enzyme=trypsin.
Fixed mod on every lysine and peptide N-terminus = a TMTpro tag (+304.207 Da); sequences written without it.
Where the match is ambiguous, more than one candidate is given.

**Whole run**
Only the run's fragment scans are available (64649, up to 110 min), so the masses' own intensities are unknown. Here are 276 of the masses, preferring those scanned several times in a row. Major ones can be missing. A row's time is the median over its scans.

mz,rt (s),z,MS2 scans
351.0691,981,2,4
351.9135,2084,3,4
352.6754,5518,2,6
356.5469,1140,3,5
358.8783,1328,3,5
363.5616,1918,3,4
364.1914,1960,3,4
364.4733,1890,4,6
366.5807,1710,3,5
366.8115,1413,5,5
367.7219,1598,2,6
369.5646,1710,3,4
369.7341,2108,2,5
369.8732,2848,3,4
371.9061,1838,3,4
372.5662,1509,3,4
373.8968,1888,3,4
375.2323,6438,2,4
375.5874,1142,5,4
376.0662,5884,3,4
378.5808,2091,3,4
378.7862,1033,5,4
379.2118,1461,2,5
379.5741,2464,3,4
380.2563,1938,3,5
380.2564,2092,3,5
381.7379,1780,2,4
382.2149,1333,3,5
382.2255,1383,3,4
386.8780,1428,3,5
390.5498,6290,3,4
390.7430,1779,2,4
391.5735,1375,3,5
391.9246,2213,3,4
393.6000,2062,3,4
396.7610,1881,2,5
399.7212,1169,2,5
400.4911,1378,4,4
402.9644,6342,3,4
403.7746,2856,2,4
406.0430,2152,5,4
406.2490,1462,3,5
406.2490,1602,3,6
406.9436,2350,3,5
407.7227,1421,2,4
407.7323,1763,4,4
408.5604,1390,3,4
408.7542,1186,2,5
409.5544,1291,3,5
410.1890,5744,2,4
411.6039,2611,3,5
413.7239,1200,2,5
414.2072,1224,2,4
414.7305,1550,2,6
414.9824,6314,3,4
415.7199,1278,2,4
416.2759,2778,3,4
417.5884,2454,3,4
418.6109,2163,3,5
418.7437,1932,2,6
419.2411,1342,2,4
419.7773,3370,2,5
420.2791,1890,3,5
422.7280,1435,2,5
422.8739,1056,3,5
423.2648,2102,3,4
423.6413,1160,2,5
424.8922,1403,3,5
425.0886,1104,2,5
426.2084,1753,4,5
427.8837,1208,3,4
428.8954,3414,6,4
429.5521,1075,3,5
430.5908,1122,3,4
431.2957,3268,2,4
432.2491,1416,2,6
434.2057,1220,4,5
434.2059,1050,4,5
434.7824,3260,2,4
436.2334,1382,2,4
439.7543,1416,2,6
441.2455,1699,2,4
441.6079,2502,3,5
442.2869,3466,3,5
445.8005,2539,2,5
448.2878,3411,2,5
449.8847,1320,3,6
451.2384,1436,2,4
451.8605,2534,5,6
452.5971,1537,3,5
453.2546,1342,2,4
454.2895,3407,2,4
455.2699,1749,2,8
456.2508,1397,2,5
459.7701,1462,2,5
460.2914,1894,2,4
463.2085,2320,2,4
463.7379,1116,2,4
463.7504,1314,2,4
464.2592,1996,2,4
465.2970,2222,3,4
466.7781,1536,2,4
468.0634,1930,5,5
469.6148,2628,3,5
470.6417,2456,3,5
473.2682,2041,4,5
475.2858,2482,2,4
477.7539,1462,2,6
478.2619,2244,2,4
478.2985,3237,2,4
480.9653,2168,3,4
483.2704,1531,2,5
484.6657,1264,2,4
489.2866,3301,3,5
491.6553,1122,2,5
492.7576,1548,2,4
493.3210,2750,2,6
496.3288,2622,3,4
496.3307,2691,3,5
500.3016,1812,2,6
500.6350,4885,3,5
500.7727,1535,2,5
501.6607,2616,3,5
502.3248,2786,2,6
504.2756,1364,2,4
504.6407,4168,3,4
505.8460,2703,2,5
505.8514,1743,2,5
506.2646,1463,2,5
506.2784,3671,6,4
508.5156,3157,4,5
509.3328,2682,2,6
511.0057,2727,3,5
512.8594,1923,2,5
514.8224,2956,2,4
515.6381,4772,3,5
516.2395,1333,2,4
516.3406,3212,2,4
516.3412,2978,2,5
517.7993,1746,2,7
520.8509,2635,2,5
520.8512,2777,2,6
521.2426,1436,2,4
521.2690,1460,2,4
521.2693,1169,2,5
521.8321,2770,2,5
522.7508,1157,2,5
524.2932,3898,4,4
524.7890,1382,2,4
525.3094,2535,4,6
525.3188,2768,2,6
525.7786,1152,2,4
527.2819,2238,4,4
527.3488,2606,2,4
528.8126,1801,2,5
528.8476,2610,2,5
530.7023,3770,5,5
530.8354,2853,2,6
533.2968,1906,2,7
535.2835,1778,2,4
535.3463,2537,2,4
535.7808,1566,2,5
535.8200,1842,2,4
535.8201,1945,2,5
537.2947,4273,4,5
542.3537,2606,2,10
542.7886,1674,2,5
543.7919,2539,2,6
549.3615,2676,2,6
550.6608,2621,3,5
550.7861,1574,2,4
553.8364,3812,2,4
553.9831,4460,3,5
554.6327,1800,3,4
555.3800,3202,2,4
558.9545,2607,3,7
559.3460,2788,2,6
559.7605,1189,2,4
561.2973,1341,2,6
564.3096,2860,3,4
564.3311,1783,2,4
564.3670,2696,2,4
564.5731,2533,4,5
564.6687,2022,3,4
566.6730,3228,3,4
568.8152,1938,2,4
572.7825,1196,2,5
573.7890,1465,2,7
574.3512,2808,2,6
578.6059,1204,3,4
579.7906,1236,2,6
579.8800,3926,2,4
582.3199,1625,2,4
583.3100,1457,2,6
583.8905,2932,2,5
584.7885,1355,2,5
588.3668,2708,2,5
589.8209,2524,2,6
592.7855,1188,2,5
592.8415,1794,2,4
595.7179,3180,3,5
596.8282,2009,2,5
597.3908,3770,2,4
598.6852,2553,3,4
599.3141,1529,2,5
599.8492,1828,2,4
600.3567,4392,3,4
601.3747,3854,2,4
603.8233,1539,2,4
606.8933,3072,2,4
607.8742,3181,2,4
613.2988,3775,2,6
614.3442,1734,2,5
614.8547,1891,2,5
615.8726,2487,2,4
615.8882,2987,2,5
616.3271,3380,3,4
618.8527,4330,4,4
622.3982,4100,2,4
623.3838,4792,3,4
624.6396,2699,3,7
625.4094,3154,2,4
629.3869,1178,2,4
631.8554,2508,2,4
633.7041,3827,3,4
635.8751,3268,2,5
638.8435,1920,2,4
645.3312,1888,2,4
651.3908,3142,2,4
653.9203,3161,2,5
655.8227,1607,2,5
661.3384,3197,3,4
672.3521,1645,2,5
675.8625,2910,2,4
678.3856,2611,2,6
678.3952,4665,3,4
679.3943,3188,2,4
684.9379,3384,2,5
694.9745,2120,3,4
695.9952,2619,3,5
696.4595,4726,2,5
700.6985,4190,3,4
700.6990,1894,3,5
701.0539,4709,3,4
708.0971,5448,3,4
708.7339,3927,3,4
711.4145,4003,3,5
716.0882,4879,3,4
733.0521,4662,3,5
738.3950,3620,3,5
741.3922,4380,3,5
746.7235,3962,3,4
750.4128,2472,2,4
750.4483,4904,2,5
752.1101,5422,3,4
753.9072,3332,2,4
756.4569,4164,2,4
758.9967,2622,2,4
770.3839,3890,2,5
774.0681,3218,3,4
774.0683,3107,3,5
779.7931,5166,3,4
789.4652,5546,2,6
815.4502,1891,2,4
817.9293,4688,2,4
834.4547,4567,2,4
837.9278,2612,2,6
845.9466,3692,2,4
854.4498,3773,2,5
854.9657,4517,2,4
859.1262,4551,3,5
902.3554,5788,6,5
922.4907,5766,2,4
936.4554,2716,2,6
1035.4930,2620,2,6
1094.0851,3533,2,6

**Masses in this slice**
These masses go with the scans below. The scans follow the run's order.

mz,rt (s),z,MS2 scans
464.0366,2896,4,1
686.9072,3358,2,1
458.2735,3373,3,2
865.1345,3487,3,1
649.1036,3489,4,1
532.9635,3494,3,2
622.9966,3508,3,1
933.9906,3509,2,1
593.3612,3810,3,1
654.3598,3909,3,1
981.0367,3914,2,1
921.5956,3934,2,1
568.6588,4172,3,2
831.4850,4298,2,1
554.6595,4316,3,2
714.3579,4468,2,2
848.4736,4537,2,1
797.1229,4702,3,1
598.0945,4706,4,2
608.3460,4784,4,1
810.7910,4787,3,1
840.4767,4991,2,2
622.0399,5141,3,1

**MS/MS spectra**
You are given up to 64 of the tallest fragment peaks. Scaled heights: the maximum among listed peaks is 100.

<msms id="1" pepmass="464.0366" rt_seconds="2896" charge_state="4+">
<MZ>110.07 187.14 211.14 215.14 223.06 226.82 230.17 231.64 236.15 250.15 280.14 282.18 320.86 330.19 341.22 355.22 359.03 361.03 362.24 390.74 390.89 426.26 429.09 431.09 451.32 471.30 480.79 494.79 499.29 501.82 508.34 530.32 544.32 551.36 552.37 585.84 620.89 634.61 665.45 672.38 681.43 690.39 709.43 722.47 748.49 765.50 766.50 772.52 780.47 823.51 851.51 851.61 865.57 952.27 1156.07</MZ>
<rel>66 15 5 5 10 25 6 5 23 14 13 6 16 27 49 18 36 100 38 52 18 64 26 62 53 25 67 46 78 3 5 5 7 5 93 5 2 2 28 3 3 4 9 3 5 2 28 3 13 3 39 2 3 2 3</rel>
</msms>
Interpretation: GHPIAAHVTLTK
Estimated probability: 0.99
Assigned peaks: imm. H (110.07), int TL-CO (187.14), int PI (211.14), int TL (215.14), b2 2+ (250.15), int AAH (280.14), int PIA (282.18), b7 3+ (330.19), b4 2+ (355.22), b1 (362.24), b5 2+ (390.74), b6 2+ (426.26), y1 (451.32), a2 (471.30), b7 2+ (494.79), b2 (499.29), y6 2+ (501.82), b8 2+ (544.32), y2 (552.37), b9-H2O 2+ (585.84), y3 (665.45), a4 (681.43), b4 (709.43), y4-H2O (748.49), y4 (766.50), b5 (780.47), a6 (823.51), b6 (851.51), y5 (865.57)

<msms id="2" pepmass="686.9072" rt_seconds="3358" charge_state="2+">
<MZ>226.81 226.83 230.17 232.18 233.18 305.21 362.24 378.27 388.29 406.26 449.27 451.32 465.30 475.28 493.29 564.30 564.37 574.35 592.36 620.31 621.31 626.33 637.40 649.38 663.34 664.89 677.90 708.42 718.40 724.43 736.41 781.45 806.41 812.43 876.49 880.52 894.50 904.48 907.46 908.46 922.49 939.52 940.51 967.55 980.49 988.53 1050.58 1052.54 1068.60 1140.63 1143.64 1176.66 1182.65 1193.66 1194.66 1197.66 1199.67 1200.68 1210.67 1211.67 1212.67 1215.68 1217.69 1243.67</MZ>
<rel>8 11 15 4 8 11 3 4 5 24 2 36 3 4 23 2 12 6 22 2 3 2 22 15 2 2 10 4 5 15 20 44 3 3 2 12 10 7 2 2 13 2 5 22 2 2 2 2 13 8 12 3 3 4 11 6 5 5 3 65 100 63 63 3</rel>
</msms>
Interpretation: TSVGSWK
Estimated probability: 0.99
Assigned peaks: tag ion (305.21), a1 (378.27), b1 (406.26), y1 (451.32), a2 (465.30), b2-H2O (475.28), b2 (493.29), a3 (564.37), b3-H2O (574.35), b3 (592.36), y2 (637.40), b4 (649.38), precursor-H2O 2+ (677.90), a5 (708.42), b5-H2O (718.40), y3 (724.43), b5 (736.41), y4 (781.45), y5 (880.52), a6 (894.50), b6-H2O (904.48), b6 (922.49), y6 (967.55)

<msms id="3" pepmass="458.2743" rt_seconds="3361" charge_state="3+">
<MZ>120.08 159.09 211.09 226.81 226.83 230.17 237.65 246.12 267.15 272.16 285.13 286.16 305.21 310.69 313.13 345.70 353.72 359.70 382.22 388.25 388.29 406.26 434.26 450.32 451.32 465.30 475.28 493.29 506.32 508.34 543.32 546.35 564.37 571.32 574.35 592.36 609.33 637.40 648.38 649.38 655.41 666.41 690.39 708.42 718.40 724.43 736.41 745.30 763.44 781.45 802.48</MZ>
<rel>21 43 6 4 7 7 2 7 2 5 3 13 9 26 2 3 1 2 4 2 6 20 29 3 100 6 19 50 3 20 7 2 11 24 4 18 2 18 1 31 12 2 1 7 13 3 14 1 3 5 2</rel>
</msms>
Same neutral mass as scan 2, in a different charge state and at about the same time. The peaks in common include that scan's b2, b3, b4, b5, y1, y2, y3 and y4.
Interpretation: TSVGSWK
Estimated probability: 0.99
Assigned peaks: imm. W (159.09), tag ion (305.21), y2-NH3 2+ (310.69), y3-H2O 2+ (353.72), y4-H2O 2+ (382.22), b1 (406.26), y1 (451.32), a2 (465.30), b2-H2O (475.28), b2 (493.29), a3 (564.37), b3-H2O (574.35), b3 (592.36), y2 (637.40), b4 (649.38), a5 (708.42), b5-H2O (718.40), y3 (724.43), b5 (736.41), y4-H2O (763.44), y4 (781.45)

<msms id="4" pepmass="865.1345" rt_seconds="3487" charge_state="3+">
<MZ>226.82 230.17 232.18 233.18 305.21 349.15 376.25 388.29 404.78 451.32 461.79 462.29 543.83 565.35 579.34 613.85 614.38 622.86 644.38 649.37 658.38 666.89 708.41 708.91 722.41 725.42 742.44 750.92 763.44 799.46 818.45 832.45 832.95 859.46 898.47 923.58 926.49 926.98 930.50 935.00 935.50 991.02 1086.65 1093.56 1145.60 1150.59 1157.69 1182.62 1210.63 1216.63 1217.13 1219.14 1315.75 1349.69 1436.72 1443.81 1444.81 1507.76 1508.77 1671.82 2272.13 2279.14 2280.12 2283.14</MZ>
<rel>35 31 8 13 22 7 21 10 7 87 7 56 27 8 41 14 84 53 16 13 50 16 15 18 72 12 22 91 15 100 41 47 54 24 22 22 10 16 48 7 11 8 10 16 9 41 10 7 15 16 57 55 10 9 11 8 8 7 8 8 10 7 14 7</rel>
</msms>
Interpretation: AKDYASAQGYMGQYK
Estimated probability: 0.99
Assigned peaks: tag ion (305.21), int QGY (349.15), b1 (376.25), b2 2+ (404.78), y1 (451.32), b3 2+ (462.29), b4 2+ (543.83), b5 2+ (579.34), b6-H2O 2+ (613.85), y2 (614.38), b6 2+ (622.86), b7-H2O 2+ (649.37), b7 2+ (658.38), b8 2+ (722.41), y3-NH3 (725.42), y3 (742.44), b9 2+ (750.92), y4 (799.46), b10 2+ (832.45), b10 2+ isotope (832.95), precursor-NH3 3+ (859.46), b3 (923.58), b12 2+ (926.49), b12 2+ isotope (926.98), y5 (930.50), b4 (1086.65), y6 (1093.56), y7 (1150.59), b5 (1157.69), b7 (1315.75), y9 (1349.69), y10 (1436.72), b8 (1443.81), b8 isotope (1444.81), y11 (1507.76), y11 isotope (1508.77)

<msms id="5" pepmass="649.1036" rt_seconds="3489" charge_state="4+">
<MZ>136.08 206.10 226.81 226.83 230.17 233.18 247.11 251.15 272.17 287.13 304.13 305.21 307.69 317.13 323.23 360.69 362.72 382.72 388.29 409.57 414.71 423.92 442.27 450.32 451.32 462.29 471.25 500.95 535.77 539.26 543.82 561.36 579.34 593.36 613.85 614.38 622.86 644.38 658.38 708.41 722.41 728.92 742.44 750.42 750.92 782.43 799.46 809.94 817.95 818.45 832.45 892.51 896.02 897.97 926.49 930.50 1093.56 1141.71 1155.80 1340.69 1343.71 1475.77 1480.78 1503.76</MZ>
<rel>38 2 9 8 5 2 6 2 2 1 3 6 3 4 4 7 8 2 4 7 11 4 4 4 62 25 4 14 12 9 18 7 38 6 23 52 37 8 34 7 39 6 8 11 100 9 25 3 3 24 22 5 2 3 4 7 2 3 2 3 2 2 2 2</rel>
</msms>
Same neutral mass as scan 4, in a different charge state and at about the same time. Shared peaks include that scan's b10 2+, b12 2+, y1, y2, y3, y4, y5 and y6.
Interpretation: AKDYASAQGYMGQYK
Estimated probability: 0.99
Assigned peaks: imm. Y (136.08), int SAQ (287.13), tag ion (305.21), y2 2+ (307.69), int MGQ (317.13), y1 (451.32), b3 2+ (462.29), b4 2+ (543.82), b5 2+ (579.34), b6-H2O 2+ (613.85), y2 (614.38), b6 2+ (622.86), b7 2+ (658.38), b8 2+ (722.41), y3 (742.44), b9 2+ (750.92), y4-NH3 (782.43), y4 (799.46), b10 2+ (832.45), b11 2+ (897.97), b12 2+ (926.49), y5 (930.50), y6 (1093.56)

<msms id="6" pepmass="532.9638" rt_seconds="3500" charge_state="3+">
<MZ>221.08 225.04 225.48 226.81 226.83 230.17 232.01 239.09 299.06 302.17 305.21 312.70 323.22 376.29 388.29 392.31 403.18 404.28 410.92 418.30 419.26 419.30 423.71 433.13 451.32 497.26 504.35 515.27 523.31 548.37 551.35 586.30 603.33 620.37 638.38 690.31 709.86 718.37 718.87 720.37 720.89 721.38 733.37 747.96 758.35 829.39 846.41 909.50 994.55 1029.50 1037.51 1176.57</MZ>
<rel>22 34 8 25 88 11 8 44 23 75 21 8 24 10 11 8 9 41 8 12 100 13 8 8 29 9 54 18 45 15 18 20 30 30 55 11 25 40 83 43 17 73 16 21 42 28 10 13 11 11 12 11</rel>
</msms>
Interpretation: VFSLAGDASNRR
Estimated probability: 0.99
Assigned peaks: y5 2+ (302.17), tag ion (305.21), a1 (376.29), b1 (404.28), y8 2+ (423.71), y4-NH3 (515.27), b2 (551.35), y5-NH3 (586.30), y5 (603.33), b3-H2O (620.37), b3 (638.38), y7-NH3 (758.35), y8-NH3 (829.39), y8 (846.41), b7 (994.55), y10-NH3 (1029.50), y11-NH3 (1176.57)

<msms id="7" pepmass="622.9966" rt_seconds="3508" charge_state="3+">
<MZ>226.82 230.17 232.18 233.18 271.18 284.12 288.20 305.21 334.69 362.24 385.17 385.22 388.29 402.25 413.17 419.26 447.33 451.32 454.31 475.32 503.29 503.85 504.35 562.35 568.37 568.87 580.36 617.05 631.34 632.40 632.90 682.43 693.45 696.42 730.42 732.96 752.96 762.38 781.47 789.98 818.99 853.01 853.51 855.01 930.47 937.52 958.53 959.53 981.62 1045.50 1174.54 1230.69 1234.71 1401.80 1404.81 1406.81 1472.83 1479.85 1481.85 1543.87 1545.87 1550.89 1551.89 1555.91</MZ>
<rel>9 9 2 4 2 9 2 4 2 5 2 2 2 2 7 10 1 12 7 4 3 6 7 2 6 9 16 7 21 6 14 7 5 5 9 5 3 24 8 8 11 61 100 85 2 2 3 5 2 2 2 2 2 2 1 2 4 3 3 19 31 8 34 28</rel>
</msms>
Interpretation: NPDMPADELEK
Estimated probability: 0.90
Assigned peaks: tag ion (305.21), b1 (419.26), y1 (451.32), y2-H2O (562.35), y2 (580.36), b3 (631.34), y3 (693.45), b4 (762.38), b6 (930.47), y5 (937.52), b7 (1045.50), b8 (1174.54)

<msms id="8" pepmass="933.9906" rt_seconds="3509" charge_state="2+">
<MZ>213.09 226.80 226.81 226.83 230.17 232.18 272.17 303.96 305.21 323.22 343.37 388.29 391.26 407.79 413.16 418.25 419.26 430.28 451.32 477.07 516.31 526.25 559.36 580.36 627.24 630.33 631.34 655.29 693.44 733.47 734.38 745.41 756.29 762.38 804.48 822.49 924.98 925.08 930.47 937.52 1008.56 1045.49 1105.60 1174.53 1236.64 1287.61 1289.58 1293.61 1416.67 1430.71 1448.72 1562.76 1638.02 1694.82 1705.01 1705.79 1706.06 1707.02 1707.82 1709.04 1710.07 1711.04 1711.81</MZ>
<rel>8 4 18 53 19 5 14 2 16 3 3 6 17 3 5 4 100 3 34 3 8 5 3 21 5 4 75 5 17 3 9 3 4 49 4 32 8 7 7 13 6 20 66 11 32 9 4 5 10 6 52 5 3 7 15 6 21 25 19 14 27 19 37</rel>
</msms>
The same neutral mass as scan 7, in a different charge state and at about the same time. Recurring here: scan 7's b4, b6, b7, b8, y1, y2, y3 and y5.
Interpretation: NPDMPADELEK
Estimated probability: 0.99
Assigned peaks: int PD (213.09), tag ion (305.21), a1 (391.26), int PADE (413.16), b1 (419.26), y1 (451.32), b2 (516.31), int PADEL (526.25), y2 (580.36), int PDMPAD (627.24), b3 (631.34), int PADELE (655.29), y3 (693.44), a4 (734.38), b4 (762.38), y4-H2O (804.48), y4 (822.49), precursor-H2O 2+ (924.98), b6 (930.47), y5 (937.52), y6 (1008.56), b7 (1045.49), y7 (1105.60), b8 (1174.53), y8 (1236.64), b9 (1287.61), b10 (1416.67), y10-H2O (1430.71), y10 (1448.72)

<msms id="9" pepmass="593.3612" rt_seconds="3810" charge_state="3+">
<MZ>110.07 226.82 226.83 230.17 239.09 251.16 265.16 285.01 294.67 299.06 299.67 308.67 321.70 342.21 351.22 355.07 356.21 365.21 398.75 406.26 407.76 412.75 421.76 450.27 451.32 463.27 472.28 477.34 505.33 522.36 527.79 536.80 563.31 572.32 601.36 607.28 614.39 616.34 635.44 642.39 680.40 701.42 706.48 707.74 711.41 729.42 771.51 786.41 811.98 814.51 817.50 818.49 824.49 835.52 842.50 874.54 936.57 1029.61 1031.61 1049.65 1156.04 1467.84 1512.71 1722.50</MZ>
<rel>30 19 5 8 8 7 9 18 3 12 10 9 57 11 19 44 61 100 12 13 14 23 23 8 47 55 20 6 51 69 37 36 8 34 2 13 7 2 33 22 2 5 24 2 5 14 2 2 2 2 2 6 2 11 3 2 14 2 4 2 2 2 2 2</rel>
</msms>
Interpretation: TVHSLTQ(+0.98)ALAK
Estimated probability: 0.99
Assigned peaks: imm. H (110.07), b3 2+ (321.70), b4-H2O 2+ (356.21), b4 2+ (365.21), b1 (406.26), b5-H2O 2+ (412.75), b5 2+ (421.76), y1 (451.32), b6-H2O 2+ (463.27), b6 2+ (472.28), a2 (477.34), b2 (505.33), y2 (522.36), b7-H2O 2+ (527.79), b7 2+ (536.80), b8-H2O 2+ (563.31), b8 2+ (572.32), a3 (614.39), y3 (635.44), b3 (642.39), y4 (706.48), b4-H2O (711.41), b4 (729.42), a5 (814.51), y5-NH3 (818.49), b5-H2O (824.49), y5 (835.52), b5 (842.50), y6 (936.57), y7 (1049.65)

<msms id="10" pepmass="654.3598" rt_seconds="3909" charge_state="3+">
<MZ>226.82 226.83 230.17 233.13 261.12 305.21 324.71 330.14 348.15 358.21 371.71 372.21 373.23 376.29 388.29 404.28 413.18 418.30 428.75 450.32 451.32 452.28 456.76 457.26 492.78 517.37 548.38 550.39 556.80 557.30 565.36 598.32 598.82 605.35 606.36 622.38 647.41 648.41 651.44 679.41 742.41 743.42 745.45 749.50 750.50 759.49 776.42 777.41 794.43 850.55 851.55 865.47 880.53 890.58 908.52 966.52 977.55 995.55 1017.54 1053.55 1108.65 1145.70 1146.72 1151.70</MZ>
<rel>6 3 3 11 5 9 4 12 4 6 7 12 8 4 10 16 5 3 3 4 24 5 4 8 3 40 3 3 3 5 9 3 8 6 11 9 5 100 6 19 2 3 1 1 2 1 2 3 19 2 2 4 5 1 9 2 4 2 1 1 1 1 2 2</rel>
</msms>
Interpretation: VIMPYSTADGGNK
Estimated probability: 0.99
Assigned peaks: int PY-CO (233.13), int PY (261.12), tag ion (305.21), int PYS-H2O (330.14), int PYS (348.15), a1 (376.29), b1 (404.28), y1 (451.32), b2 (517.37), y2 (565.36), y3-NH3 (605.35), y3 (622.38), b3 (648.41), y4 (679.41), y5-H2O (776.42), y5-NH3 (777.41), y5 (794.43), y6 (865.47), a5 (880.53), b5 (908.52), y7 (966.52), b6-H2O (977.55), b6 (995.55), y8 (1053.55)

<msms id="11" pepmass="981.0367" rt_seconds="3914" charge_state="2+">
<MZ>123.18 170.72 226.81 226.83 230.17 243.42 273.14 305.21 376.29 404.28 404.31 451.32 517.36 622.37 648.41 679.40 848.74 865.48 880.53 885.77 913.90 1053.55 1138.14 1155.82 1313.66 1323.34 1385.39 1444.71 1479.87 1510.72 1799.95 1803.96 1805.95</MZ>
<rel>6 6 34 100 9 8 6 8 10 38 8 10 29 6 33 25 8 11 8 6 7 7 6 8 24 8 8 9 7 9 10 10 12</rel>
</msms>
The same neutral mass as scan 10, in a different charge state and at about the same time. The peaks in common include scan 10's b1, b2, b3, y1, y4, y6 and y8.
Interpretation: VIMPYSTADGGNK
Estimated probability: 0.99
Assigned peaks: tag ion (305.21), a1 (376.29), b1 (404.28), y1 (451.32), b2 (517.36), b3 (648.41), y4 (679.40), y6 (865.48), y8 (1053.55), y10 (1313.66), y11 (1444.71)

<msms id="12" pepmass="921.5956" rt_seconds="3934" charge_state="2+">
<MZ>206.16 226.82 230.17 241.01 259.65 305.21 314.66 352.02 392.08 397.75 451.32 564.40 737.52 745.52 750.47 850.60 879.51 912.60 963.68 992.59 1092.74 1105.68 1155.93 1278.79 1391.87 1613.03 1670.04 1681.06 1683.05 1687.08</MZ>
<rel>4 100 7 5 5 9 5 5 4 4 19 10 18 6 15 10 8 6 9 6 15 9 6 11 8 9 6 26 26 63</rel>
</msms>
Interpretation: KLLEGELK
Estimated probability: 0.99
Assigned peaks: tag ion (305.21), y1 (451.32), y2 (564.40), b1 (737.52), y4 (750.47), b2 (850.60), y5 (879.51), precursor-H2O 2+ (912.60), b3 (963.68), y6 (992.59), b4 (1092.74), y7 (1105.68), b6 (1278.79), b7 (1391.87)

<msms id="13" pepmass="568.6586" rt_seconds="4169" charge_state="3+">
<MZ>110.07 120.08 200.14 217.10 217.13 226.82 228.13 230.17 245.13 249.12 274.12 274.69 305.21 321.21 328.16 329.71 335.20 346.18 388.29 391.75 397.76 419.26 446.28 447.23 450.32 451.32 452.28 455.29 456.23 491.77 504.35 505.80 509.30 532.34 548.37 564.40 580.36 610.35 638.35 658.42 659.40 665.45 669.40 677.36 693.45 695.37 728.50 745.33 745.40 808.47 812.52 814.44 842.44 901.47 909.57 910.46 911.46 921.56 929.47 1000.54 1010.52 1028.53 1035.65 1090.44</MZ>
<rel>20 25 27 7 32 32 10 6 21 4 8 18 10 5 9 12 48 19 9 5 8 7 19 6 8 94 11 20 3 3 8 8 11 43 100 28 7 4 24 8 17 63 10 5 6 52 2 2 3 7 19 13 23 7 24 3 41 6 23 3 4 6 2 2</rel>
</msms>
Interpretation: FGEGFSVQPK
Estimated probability: 0.99
Assigned peaks: imm. F (120.08), int VQ-CO (200.14), int VQ (228.13), y2 2+ (274.69), tag ion (305.21), y1 (451.32), b1 (452.28), b2 (509.30), y2 (548.37), a3 (610.35), b3 (638.35), y3-H2O (658.42), y3-NH3 (659.40), b4-H2O (677.36), b4 (695.37), a5 (814.44), b5 (842.44), a6 (901.47), b6-H2O (911.46), b6 (929.47), a7 (1000.54), b7-H2O (1010.52), b7 (1028.53)

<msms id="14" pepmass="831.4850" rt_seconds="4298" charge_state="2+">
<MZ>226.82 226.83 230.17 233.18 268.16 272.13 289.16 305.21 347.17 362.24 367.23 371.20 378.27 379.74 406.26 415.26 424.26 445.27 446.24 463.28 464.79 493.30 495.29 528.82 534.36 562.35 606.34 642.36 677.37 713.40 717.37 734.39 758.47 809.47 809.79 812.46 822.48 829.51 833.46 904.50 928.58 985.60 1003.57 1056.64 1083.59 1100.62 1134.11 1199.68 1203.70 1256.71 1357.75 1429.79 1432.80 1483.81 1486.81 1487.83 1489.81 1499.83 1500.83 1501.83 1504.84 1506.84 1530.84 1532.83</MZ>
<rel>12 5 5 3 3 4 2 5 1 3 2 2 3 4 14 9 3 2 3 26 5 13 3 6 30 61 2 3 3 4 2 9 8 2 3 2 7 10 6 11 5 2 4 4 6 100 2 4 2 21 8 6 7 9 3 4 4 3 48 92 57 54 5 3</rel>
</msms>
Interpretation: TGVPVAVGAFAVNR
Estimated probability: 0.99
Assigned peaks: int PVA (268.16), y2-NH3 (272.13), y2 (289.16), tag ion (305.21), int GAFA (347.17), int VPVA (367.23), y3-NH3 (371.20), a1 (378.27), b1 (406.26), int PVAVG (424.26), b2-H2O (445.27), b2 (463.28), int PVAVGA (495.29), a3 (534.36), b3 (562.35), y5 (606.34), y6 (677.37), y7-NH3 (717.37), y7 (734.39), b5 (758.47), precursor-H2O 2+ (822.48), b6 (829.51), y8 (833.46), y9 (904.50), b7 (928.58), b8 (985.60), y10 (1003.57), b9 (1056.64), y11-NH3 (1083.59), y11 (1100.62), y12 (1199.68), b10 (1203.70), y13 (1256.71)

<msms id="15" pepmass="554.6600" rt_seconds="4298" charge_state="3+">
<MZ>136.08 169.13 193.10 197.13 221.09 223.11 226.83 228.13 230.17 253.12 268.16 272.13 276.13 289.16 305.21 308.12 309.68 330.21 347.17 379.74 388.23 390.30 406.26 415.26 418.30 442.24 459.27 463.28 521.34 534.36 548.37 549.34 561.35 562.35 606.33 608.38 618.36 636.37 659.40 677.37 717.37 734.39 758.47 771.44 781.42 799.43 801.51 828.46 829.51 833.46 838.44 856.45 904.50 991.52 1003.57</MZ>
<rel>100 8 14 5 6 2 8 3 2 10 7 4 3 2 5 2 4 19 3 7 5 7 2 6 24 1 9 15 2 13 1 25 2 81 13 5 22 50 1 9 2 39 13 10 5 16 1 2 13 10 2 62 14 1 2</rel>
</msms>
The same neutral mass as scan 14, in a different charge state and at about the same time. Recurring here: scan 14's b6, y2, y5, y6, y7, y8, y9 and y10.
Interpretation: TGVPVAVGAFAVNR
Estimated probability: 0.99
Assigned peaks: int AVG (228.13), int PVA (268.16), y2-NH3 (272.13), int GAF (276.13), y2 (289.16), tag ion (305.21), int GAFA (347.17), y3 (388.23), b1 (406.26), y4-NH3 (442.24), y4 (459.27), b2 (463.28), a3 (534.36), b3 (562.35), y5 (606.33), b4 (659.40), y6 (677.37), y7-NH3 (717.37), y7 (734.39), b5 (758.47), a6 (801.51), b6 (829.51), y8 (833.46), y9 (904.50), y10 (1003.57)

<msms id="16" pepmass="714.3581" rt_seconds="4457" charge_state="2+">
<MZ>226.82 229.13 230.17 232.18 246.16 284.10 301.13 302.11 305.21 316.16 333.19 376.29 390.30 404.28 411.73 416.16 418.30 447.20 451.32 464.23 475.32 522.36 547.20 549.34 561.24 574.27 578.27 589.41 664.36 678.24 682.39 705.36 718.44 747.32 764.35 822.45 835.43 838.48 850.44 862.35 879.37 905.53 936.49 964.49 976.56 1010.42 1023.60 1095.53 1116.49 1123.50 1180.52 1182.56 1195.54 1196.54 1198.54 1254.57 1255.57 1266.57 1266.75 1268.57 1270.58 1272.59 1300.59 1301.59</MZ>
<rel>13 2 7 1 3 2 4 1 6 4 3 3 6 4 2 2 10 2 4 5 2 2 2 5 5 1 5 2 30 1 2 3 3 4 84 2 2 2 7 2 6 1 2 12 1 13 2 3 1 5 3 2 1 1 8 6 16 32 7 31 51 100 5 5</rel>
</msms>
Interpretation: LMDWNMSAR
Estimated probability: 0.99
Assigned peaks: y2-NH3 (229.13), y2 (246.16), tag ion (305.21), y3-NH3 (316.16), y3 (333.19), a1 (390.30), int DWN (416.16), b1 (418.30), y4-NH3 (447.20), y4 (464.23), int MDWN (547.20), b2 (549.34), y5-NH3 (561.24), y5 (578.27), b3 (664.36), precursor-H2O 2+ (705.36), y6-NH3 (747.32), y6 (764.35), a4 (822.45), b4 (850.44), y7-NH3 (862.35), y7 (879.37), a5 (936.49), b5 (964.49), y8 (1010.42), b6 (1095.53), b7 (1182.56)

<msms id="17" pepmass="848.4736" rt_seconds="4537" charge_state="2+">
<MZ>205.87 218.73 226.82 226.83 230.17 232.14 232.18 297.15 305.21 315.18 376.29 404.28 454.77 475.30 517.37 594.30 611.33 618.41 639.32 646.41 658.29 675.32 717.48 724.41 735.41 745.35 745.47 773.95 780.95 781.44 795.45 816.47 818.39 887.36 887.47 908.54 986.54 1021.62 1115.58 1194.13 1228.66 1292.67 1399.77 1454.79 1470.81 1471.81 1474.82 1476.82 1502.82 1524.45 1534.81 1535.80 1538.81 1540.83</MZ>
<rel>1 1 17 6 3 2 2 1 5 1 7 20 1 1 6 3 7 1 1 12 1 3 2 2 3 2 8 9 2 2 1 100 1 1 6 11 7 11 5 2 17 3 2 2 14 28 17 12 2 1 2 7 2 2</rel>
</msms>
Interpretation: VLEVYLPAQM(+15.99)GR
Estimated probability: 0.99
Assigned peaks: y2 (232.14), int PAQ (297.15), tag ion (305.21), y3-CH4SO (315.18), a1 (376.29), b1 (404.28), b2 (517.37), y6-CH4SO (611.33), a3 (618.41), b3 (646.41), y6-NH3 (658.29), y6 (675.32), a4 (717.48), y7-CH4SO (724.41), b4 (745.47), precursor-CH4SO 2+ (816.47), y8-CH4SO (887.47), b5 (908.54), y9-CH4SO (986.54), b6 (1021.62), y10-CH4SO (1115.58), y11-CH4SO (1228.66), y11 (1292.67)

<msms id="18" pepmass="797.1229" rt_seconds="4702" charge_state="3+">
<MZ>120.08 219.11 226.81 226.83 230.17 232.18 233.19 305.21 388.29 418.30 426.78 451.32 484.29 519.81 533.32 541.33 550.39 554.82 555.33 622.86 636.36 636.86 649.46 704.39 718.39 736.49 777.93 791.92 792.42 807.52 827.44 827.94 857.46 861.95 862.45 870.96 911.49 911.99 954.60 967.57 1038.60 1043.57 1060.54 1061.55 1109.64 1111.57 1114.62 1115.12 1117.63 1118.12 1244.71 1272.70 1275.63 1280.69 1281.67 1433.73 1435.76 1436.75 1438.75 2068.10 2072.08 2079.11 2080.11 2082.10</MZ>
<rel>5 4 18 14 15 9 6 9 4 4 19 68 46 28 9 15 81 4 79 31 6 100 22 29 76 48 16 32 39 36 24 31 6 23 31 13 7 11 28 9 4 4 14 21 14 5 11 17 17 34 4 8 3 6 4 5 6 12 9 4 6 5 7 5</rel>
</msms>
Interpretation: KDDAAYYFASVVK
Estimated probability: 0.99
Assigned peaks: imm. F (120.08), int FA (219.11), tag ion (305.21), b2 2+ (426.78), y1 (451.32), b3 2+ (484.29), b4 2+ (519.81), y2 (550.39), b5 2+ (555.33), b6 2+ (636.86), y3 (649.46), b7 2+ (718.39), y4 (736.49), b8 2+ (791.92), b8 2+ isotope (792.42), y5 (807.52), b9 2+ (827.44), b9 2+ isotope (827.94), b10-H2O 2+ (861.95), b10-NH3 2+ (862.45), b10 2+ (870.96), b11-H2O 2+ (911.49), b11-H2O 2+ isotope (911.99), y6 (954.60), b3 (967.57), b4 (1038.60), b5 (1109.64), a6 (1244.71), b6 (1272.70), b7 (1435.76)

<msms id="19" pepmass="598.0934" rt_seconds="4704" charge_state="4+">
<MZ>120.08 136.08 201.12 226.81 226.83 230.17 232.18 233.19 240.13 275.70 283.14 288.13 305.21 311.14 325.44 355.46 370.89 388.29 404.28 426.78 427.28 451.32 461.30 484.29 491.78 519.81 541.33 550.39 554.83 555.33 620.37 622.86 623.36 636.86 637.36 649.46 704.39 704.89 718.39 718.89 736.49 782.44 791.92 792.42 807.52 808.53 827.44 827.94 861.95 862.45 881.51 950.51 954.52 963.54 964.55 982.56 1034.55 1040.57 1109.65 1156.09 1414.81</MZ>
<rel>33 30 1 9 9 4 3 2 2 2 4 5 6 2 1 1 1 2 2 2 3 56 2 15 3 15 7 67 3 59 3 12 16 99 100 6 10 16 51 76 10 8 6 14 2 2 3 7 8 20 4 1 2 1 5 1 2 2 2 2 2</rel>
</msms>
Same neutral mass as scan 18, in a different charge state and at about the same time. The peaks in common include scan 18's b7 2+, b8 2+, b9 2+, y1, y2, y3, y4 and y5.
Interpretation: KDDAAYYFASVVK
Estimated probability: 0.99
Assigned peaks: imm. F (120.08), imm. Y (136.08), y2 2+ (275.70), int YF-CO (283.14), tag ion (305.21), int YF (311.14), b2 2+ (426.78), y1 (451.32), b3 2+ (484.29), b4 2+ (519.81), y2 (550.39), b5 2+ (555.33), b6 2+ (636.86), b6 2+ isotope (637.36), y3 (649.46), b7 2+ (718.39), b7 2+ isotope (718.89), y4 (736.49), b8 2+ (791.92), y5 (807.52), y5 isotope (808.53), b9 2+ (827.44), b10-H2O 2+ (861.95), b10-NH3 2+ (862.45), b5 (1109.65)

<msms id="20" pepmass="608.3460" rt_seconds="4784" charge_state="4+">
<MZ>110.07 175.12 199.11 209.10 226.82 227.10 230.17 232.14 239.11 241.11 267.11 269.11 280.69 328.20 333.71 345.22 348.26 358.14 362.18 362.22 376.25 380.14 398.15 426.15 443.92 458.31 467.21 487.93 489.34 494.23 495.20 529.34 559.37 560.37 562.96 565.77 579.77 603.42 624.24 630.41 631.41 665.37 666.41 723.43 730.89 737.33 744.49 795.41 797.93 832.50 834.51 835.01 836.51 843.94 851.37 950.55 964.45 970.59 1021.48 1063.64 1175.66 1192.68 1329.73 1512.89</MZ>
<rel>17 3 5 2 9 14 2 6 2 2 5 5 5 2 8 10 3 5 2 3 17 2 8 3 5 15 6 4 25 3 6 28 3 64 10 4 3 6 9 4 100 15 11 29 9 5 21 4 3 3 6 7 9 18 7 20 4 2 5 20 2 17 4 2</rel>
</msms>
Interpretation: AIAAIPEMHELNIGHAIIGR
Estimated probability: 0.65
Other contenders: AIAALPEMHELNIGHAIIGR, 0.35
Assigned peaks (first sequence): imm. H (110.07), y1 (175.12), int PE-CO (199.11), int HA (209.10), int PE (227.10), y2 (232.14), int HE-CO (239.11), int MH-CO (241.11), int HE (267.11), int MH (269.11), y3-NH3 (328.20), y6 2+ (333.71), y3 (345.22), a1 (348.26), int PEM (358.14), y7 2+ (362.22), b1 (376.25), int EMH-H2O (380.14), int EMH (398.15), y12 3+ (443.92), y4 (458.31), b2 (489.34), int HELN (494.23), int PEMH (495.20), y5 (529.34), b3 (560.37), y15 3+ (562.96), a4 (603.42), int PEMHE (624.24), b4 (631.41), y12 2+ (665.37), y6 (666.41), y7 (723.43), y13 2+ (730.89), int PEMHEL (737.33), b5 (744.49), y14 2+ (795.41), b12 2+ (797.93), y8 (836.51), y15 2+ (843.94), y9 (950.55), b7 (970.59), y10 (1063.64), y11-NH3 (1175.66), y11 (1192.68), y12 (1329.73)

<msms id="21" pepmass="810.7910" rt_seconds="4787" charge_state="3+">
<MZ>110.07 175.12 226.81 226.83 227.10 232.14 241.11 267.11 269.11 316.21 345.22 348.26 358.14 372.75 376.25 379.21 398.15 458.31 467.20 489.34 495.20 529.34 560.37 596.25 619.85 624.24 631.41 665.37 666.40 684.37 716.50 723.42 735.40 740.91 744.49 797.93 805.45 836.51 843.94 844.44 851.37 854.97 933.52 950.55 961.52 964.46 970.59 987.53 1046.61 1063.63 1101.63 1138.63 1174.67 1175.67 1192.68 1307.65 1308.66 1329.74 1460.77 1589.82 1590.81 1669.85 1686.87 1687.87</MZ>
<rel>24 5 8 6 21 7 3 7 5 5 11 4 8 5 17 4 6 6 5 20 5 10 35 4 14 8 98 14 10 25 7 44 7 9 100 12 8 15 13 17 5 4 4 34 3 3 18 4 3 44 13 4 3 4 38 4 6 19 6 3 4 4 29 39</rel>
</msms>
Interpretation: AIAAIPEMHELNIGHAIIGR
Estimated probability: 0.65
Other contenders: AIAALPEMHELNIGHAIIGR, 0.35
Assigned peaks (first sequence): imm. H (110.07), y1 (175.12), int PE (227.10), y2 (232.14), int MH-CO (241.11), int HE (267.11), int MH (269.11), y3 (345.22), a1 (348.26), int PEM (358.14), b1 (376.25), int IGHA (379.21), int EMH (398.15), y4 (458.31), b2 (489.34), int PEMH (495.20), y5 (529.34), b3 (560.37), b9 2+ (619.85), int PEMHE (624.24), b4 (631.41), y12 2+ (665.37), y6 (666.40), b10 2+ (684.37), a5 (716.50), y7 (723.42), b11 2+ (740.91), b5 (744.49), b12 2+ (797.93), y8 (836.51), y15 2+ (843.94), y15 2+ isotope (844.44), y9-NH3 (933.52), y9 (950.55), b7 (970.59), y10-NH3 (1046.61), y10 (1063.63), b8 (1101.63), y11-H2O (1174.67), y11-H2O isotope (1175.67), y11 (1192.68), y12 (1329.74), y13 (1460.77), y14 (1589.82), y15-NH3 (1669.85), y15 (1686.87), y15 isotope (1687.87)

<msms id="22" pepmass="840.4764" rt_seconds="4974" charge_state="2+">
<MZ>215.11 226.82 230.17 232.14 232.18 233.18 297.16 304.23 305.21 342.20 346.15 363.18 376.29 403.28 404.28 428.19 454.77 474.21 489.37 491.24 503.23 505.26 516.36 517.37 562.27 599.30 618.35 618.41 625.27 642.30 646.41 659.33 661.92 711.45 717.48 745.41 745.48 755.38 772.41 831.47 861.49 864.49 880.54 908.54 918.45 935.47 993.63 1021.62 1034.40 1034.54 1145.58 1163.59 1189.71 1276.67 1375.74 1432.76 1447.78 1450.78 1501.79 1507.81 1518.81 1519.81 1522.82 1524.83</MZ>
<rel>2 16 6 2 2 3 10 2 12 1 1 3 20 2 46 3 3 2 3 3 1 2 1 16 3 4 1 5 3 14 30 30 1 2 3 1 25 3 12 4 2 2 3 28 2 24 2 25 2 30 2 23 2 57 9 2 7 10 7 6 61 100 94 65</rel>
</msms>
Against scan 17, this peptide measures about 15.99 Da lighter. The peaks in common include scan 17's b1, b2, b3, b4, b5, b6 and y2. Moved by the same mass: scan 17's y6 to 659.33, y11 to 1276.67.
Interpretation: VLEVYLPAQMGR
Estimated probability: 0.99
Assigned peaks: y2-NH3 (215.11), y2 (232.14), int PAQ (297.16), tag ion (305.21), int LEV (342.20), y3-NH3 (346.15), y3 (363.18), a1 (376.29), b1 (404.28), int PAQM (428.19), y4-NH3 (474.21), a2 (489.37), y4 (491.24), int LEVY (505.26), b2 (517.37), y5 (562.27), a3 (618.41), y6-NH3 (642.30), b3 (646.41), y6 (659.33), a4 (717.48), b4 (745.48), y7-NH3 (755.38), y7 (772.41), precursor-H2O 2+ (831.47), a5 (880.54), b5 (908.54), y8-NH3 (918.45), y8 (935.47), a6 (993.63), b6 (1021.62), y9 (1034.54), y10-H2O (1145.58), y10 (1163.59), b8 (1189.71), y11 (1276.67)

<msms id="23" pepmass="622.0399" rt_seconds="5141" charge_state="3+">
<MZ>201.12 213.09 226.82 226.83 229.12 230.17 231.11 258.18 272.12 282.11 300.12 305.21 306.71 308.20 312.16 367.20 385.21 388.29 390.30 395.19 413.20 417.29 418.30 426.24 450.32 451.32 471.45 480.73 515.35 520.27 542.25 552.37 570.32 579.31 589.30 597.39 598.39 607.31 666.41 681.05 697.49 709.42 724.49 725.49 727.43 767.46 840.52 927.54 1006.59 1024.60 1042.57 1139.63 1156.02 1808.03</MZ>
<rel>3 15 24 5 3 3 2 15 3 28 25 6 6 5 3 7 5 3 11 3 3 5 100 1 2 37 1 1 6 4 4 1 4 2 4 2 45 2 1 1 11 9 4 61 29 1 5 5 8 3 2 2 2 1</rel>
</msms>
Interpretation: LPPLPDSIEFK
Estimated probability: 0.99
Assigned peaks: int SI (201.12), int PD (213.09), int PDS-H2O (282.11), int PDS (300.12), tag ion (305.21), int PPL (308.20), a1 (390.30), int LPDS (413.20), b1 (418.30), y1 (451.32), b2 (515.35), int PPLPD (520.27), int PDSIE (542.25), y7 2+ (570.32), y2 (598.39), int PPLPDS (607.31), a4 (697.49), y3-H2O (709.42), b4 (725.49), y3 (727.43), y4 (840.52), y5 (927.54), b7-H2O (1006.59), b7 (1024.60), y6 (1042.57), y7 (1139.63)

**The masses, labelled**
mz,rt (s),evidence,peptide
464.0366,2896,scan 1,GHPIAAHVTLTK
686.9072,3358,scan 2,TSVGSWK
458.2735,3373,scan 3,TSVGSWK
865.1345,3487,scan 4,AKDYASAQGYMGQYK
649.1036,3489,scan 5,AKDYASAQGYMGQYK
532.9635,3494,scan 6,VFSLAGDASNRR
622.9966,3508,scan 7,NPDMPADELEK
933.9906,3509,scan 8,NPDMPADELEK
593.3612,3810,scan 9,TVHSLTQ(+0.98)ALAK
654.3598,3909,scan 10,VIMPYSTADGGNK
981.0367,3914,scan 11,VIMPYSTADGGNK
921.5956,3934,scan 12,KLLEGELK
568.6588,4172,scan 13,FGEGFSVQPK
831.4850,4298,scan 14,TGVPVAVGAFAVNR
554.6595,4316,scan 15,TGVPVAVGAFAVNR
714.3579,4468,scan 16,LMDWNMSAR
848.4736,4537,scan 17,VLEVYLPAQM(+15.99)GR
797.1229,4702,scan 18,KDDAAYYFASVVK
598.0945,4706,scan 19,KDDAAYYFASVVK
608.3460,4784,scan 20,AIAAIPEMHELNIGHAIIGR (I or L uncertain)
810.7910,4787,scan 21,AIAAIPEMHELNIGHAIIGR (I or L uncertain)
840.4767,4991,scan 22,VLEVYLPAQMGR
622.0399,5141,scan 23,LPPLPDSIEFK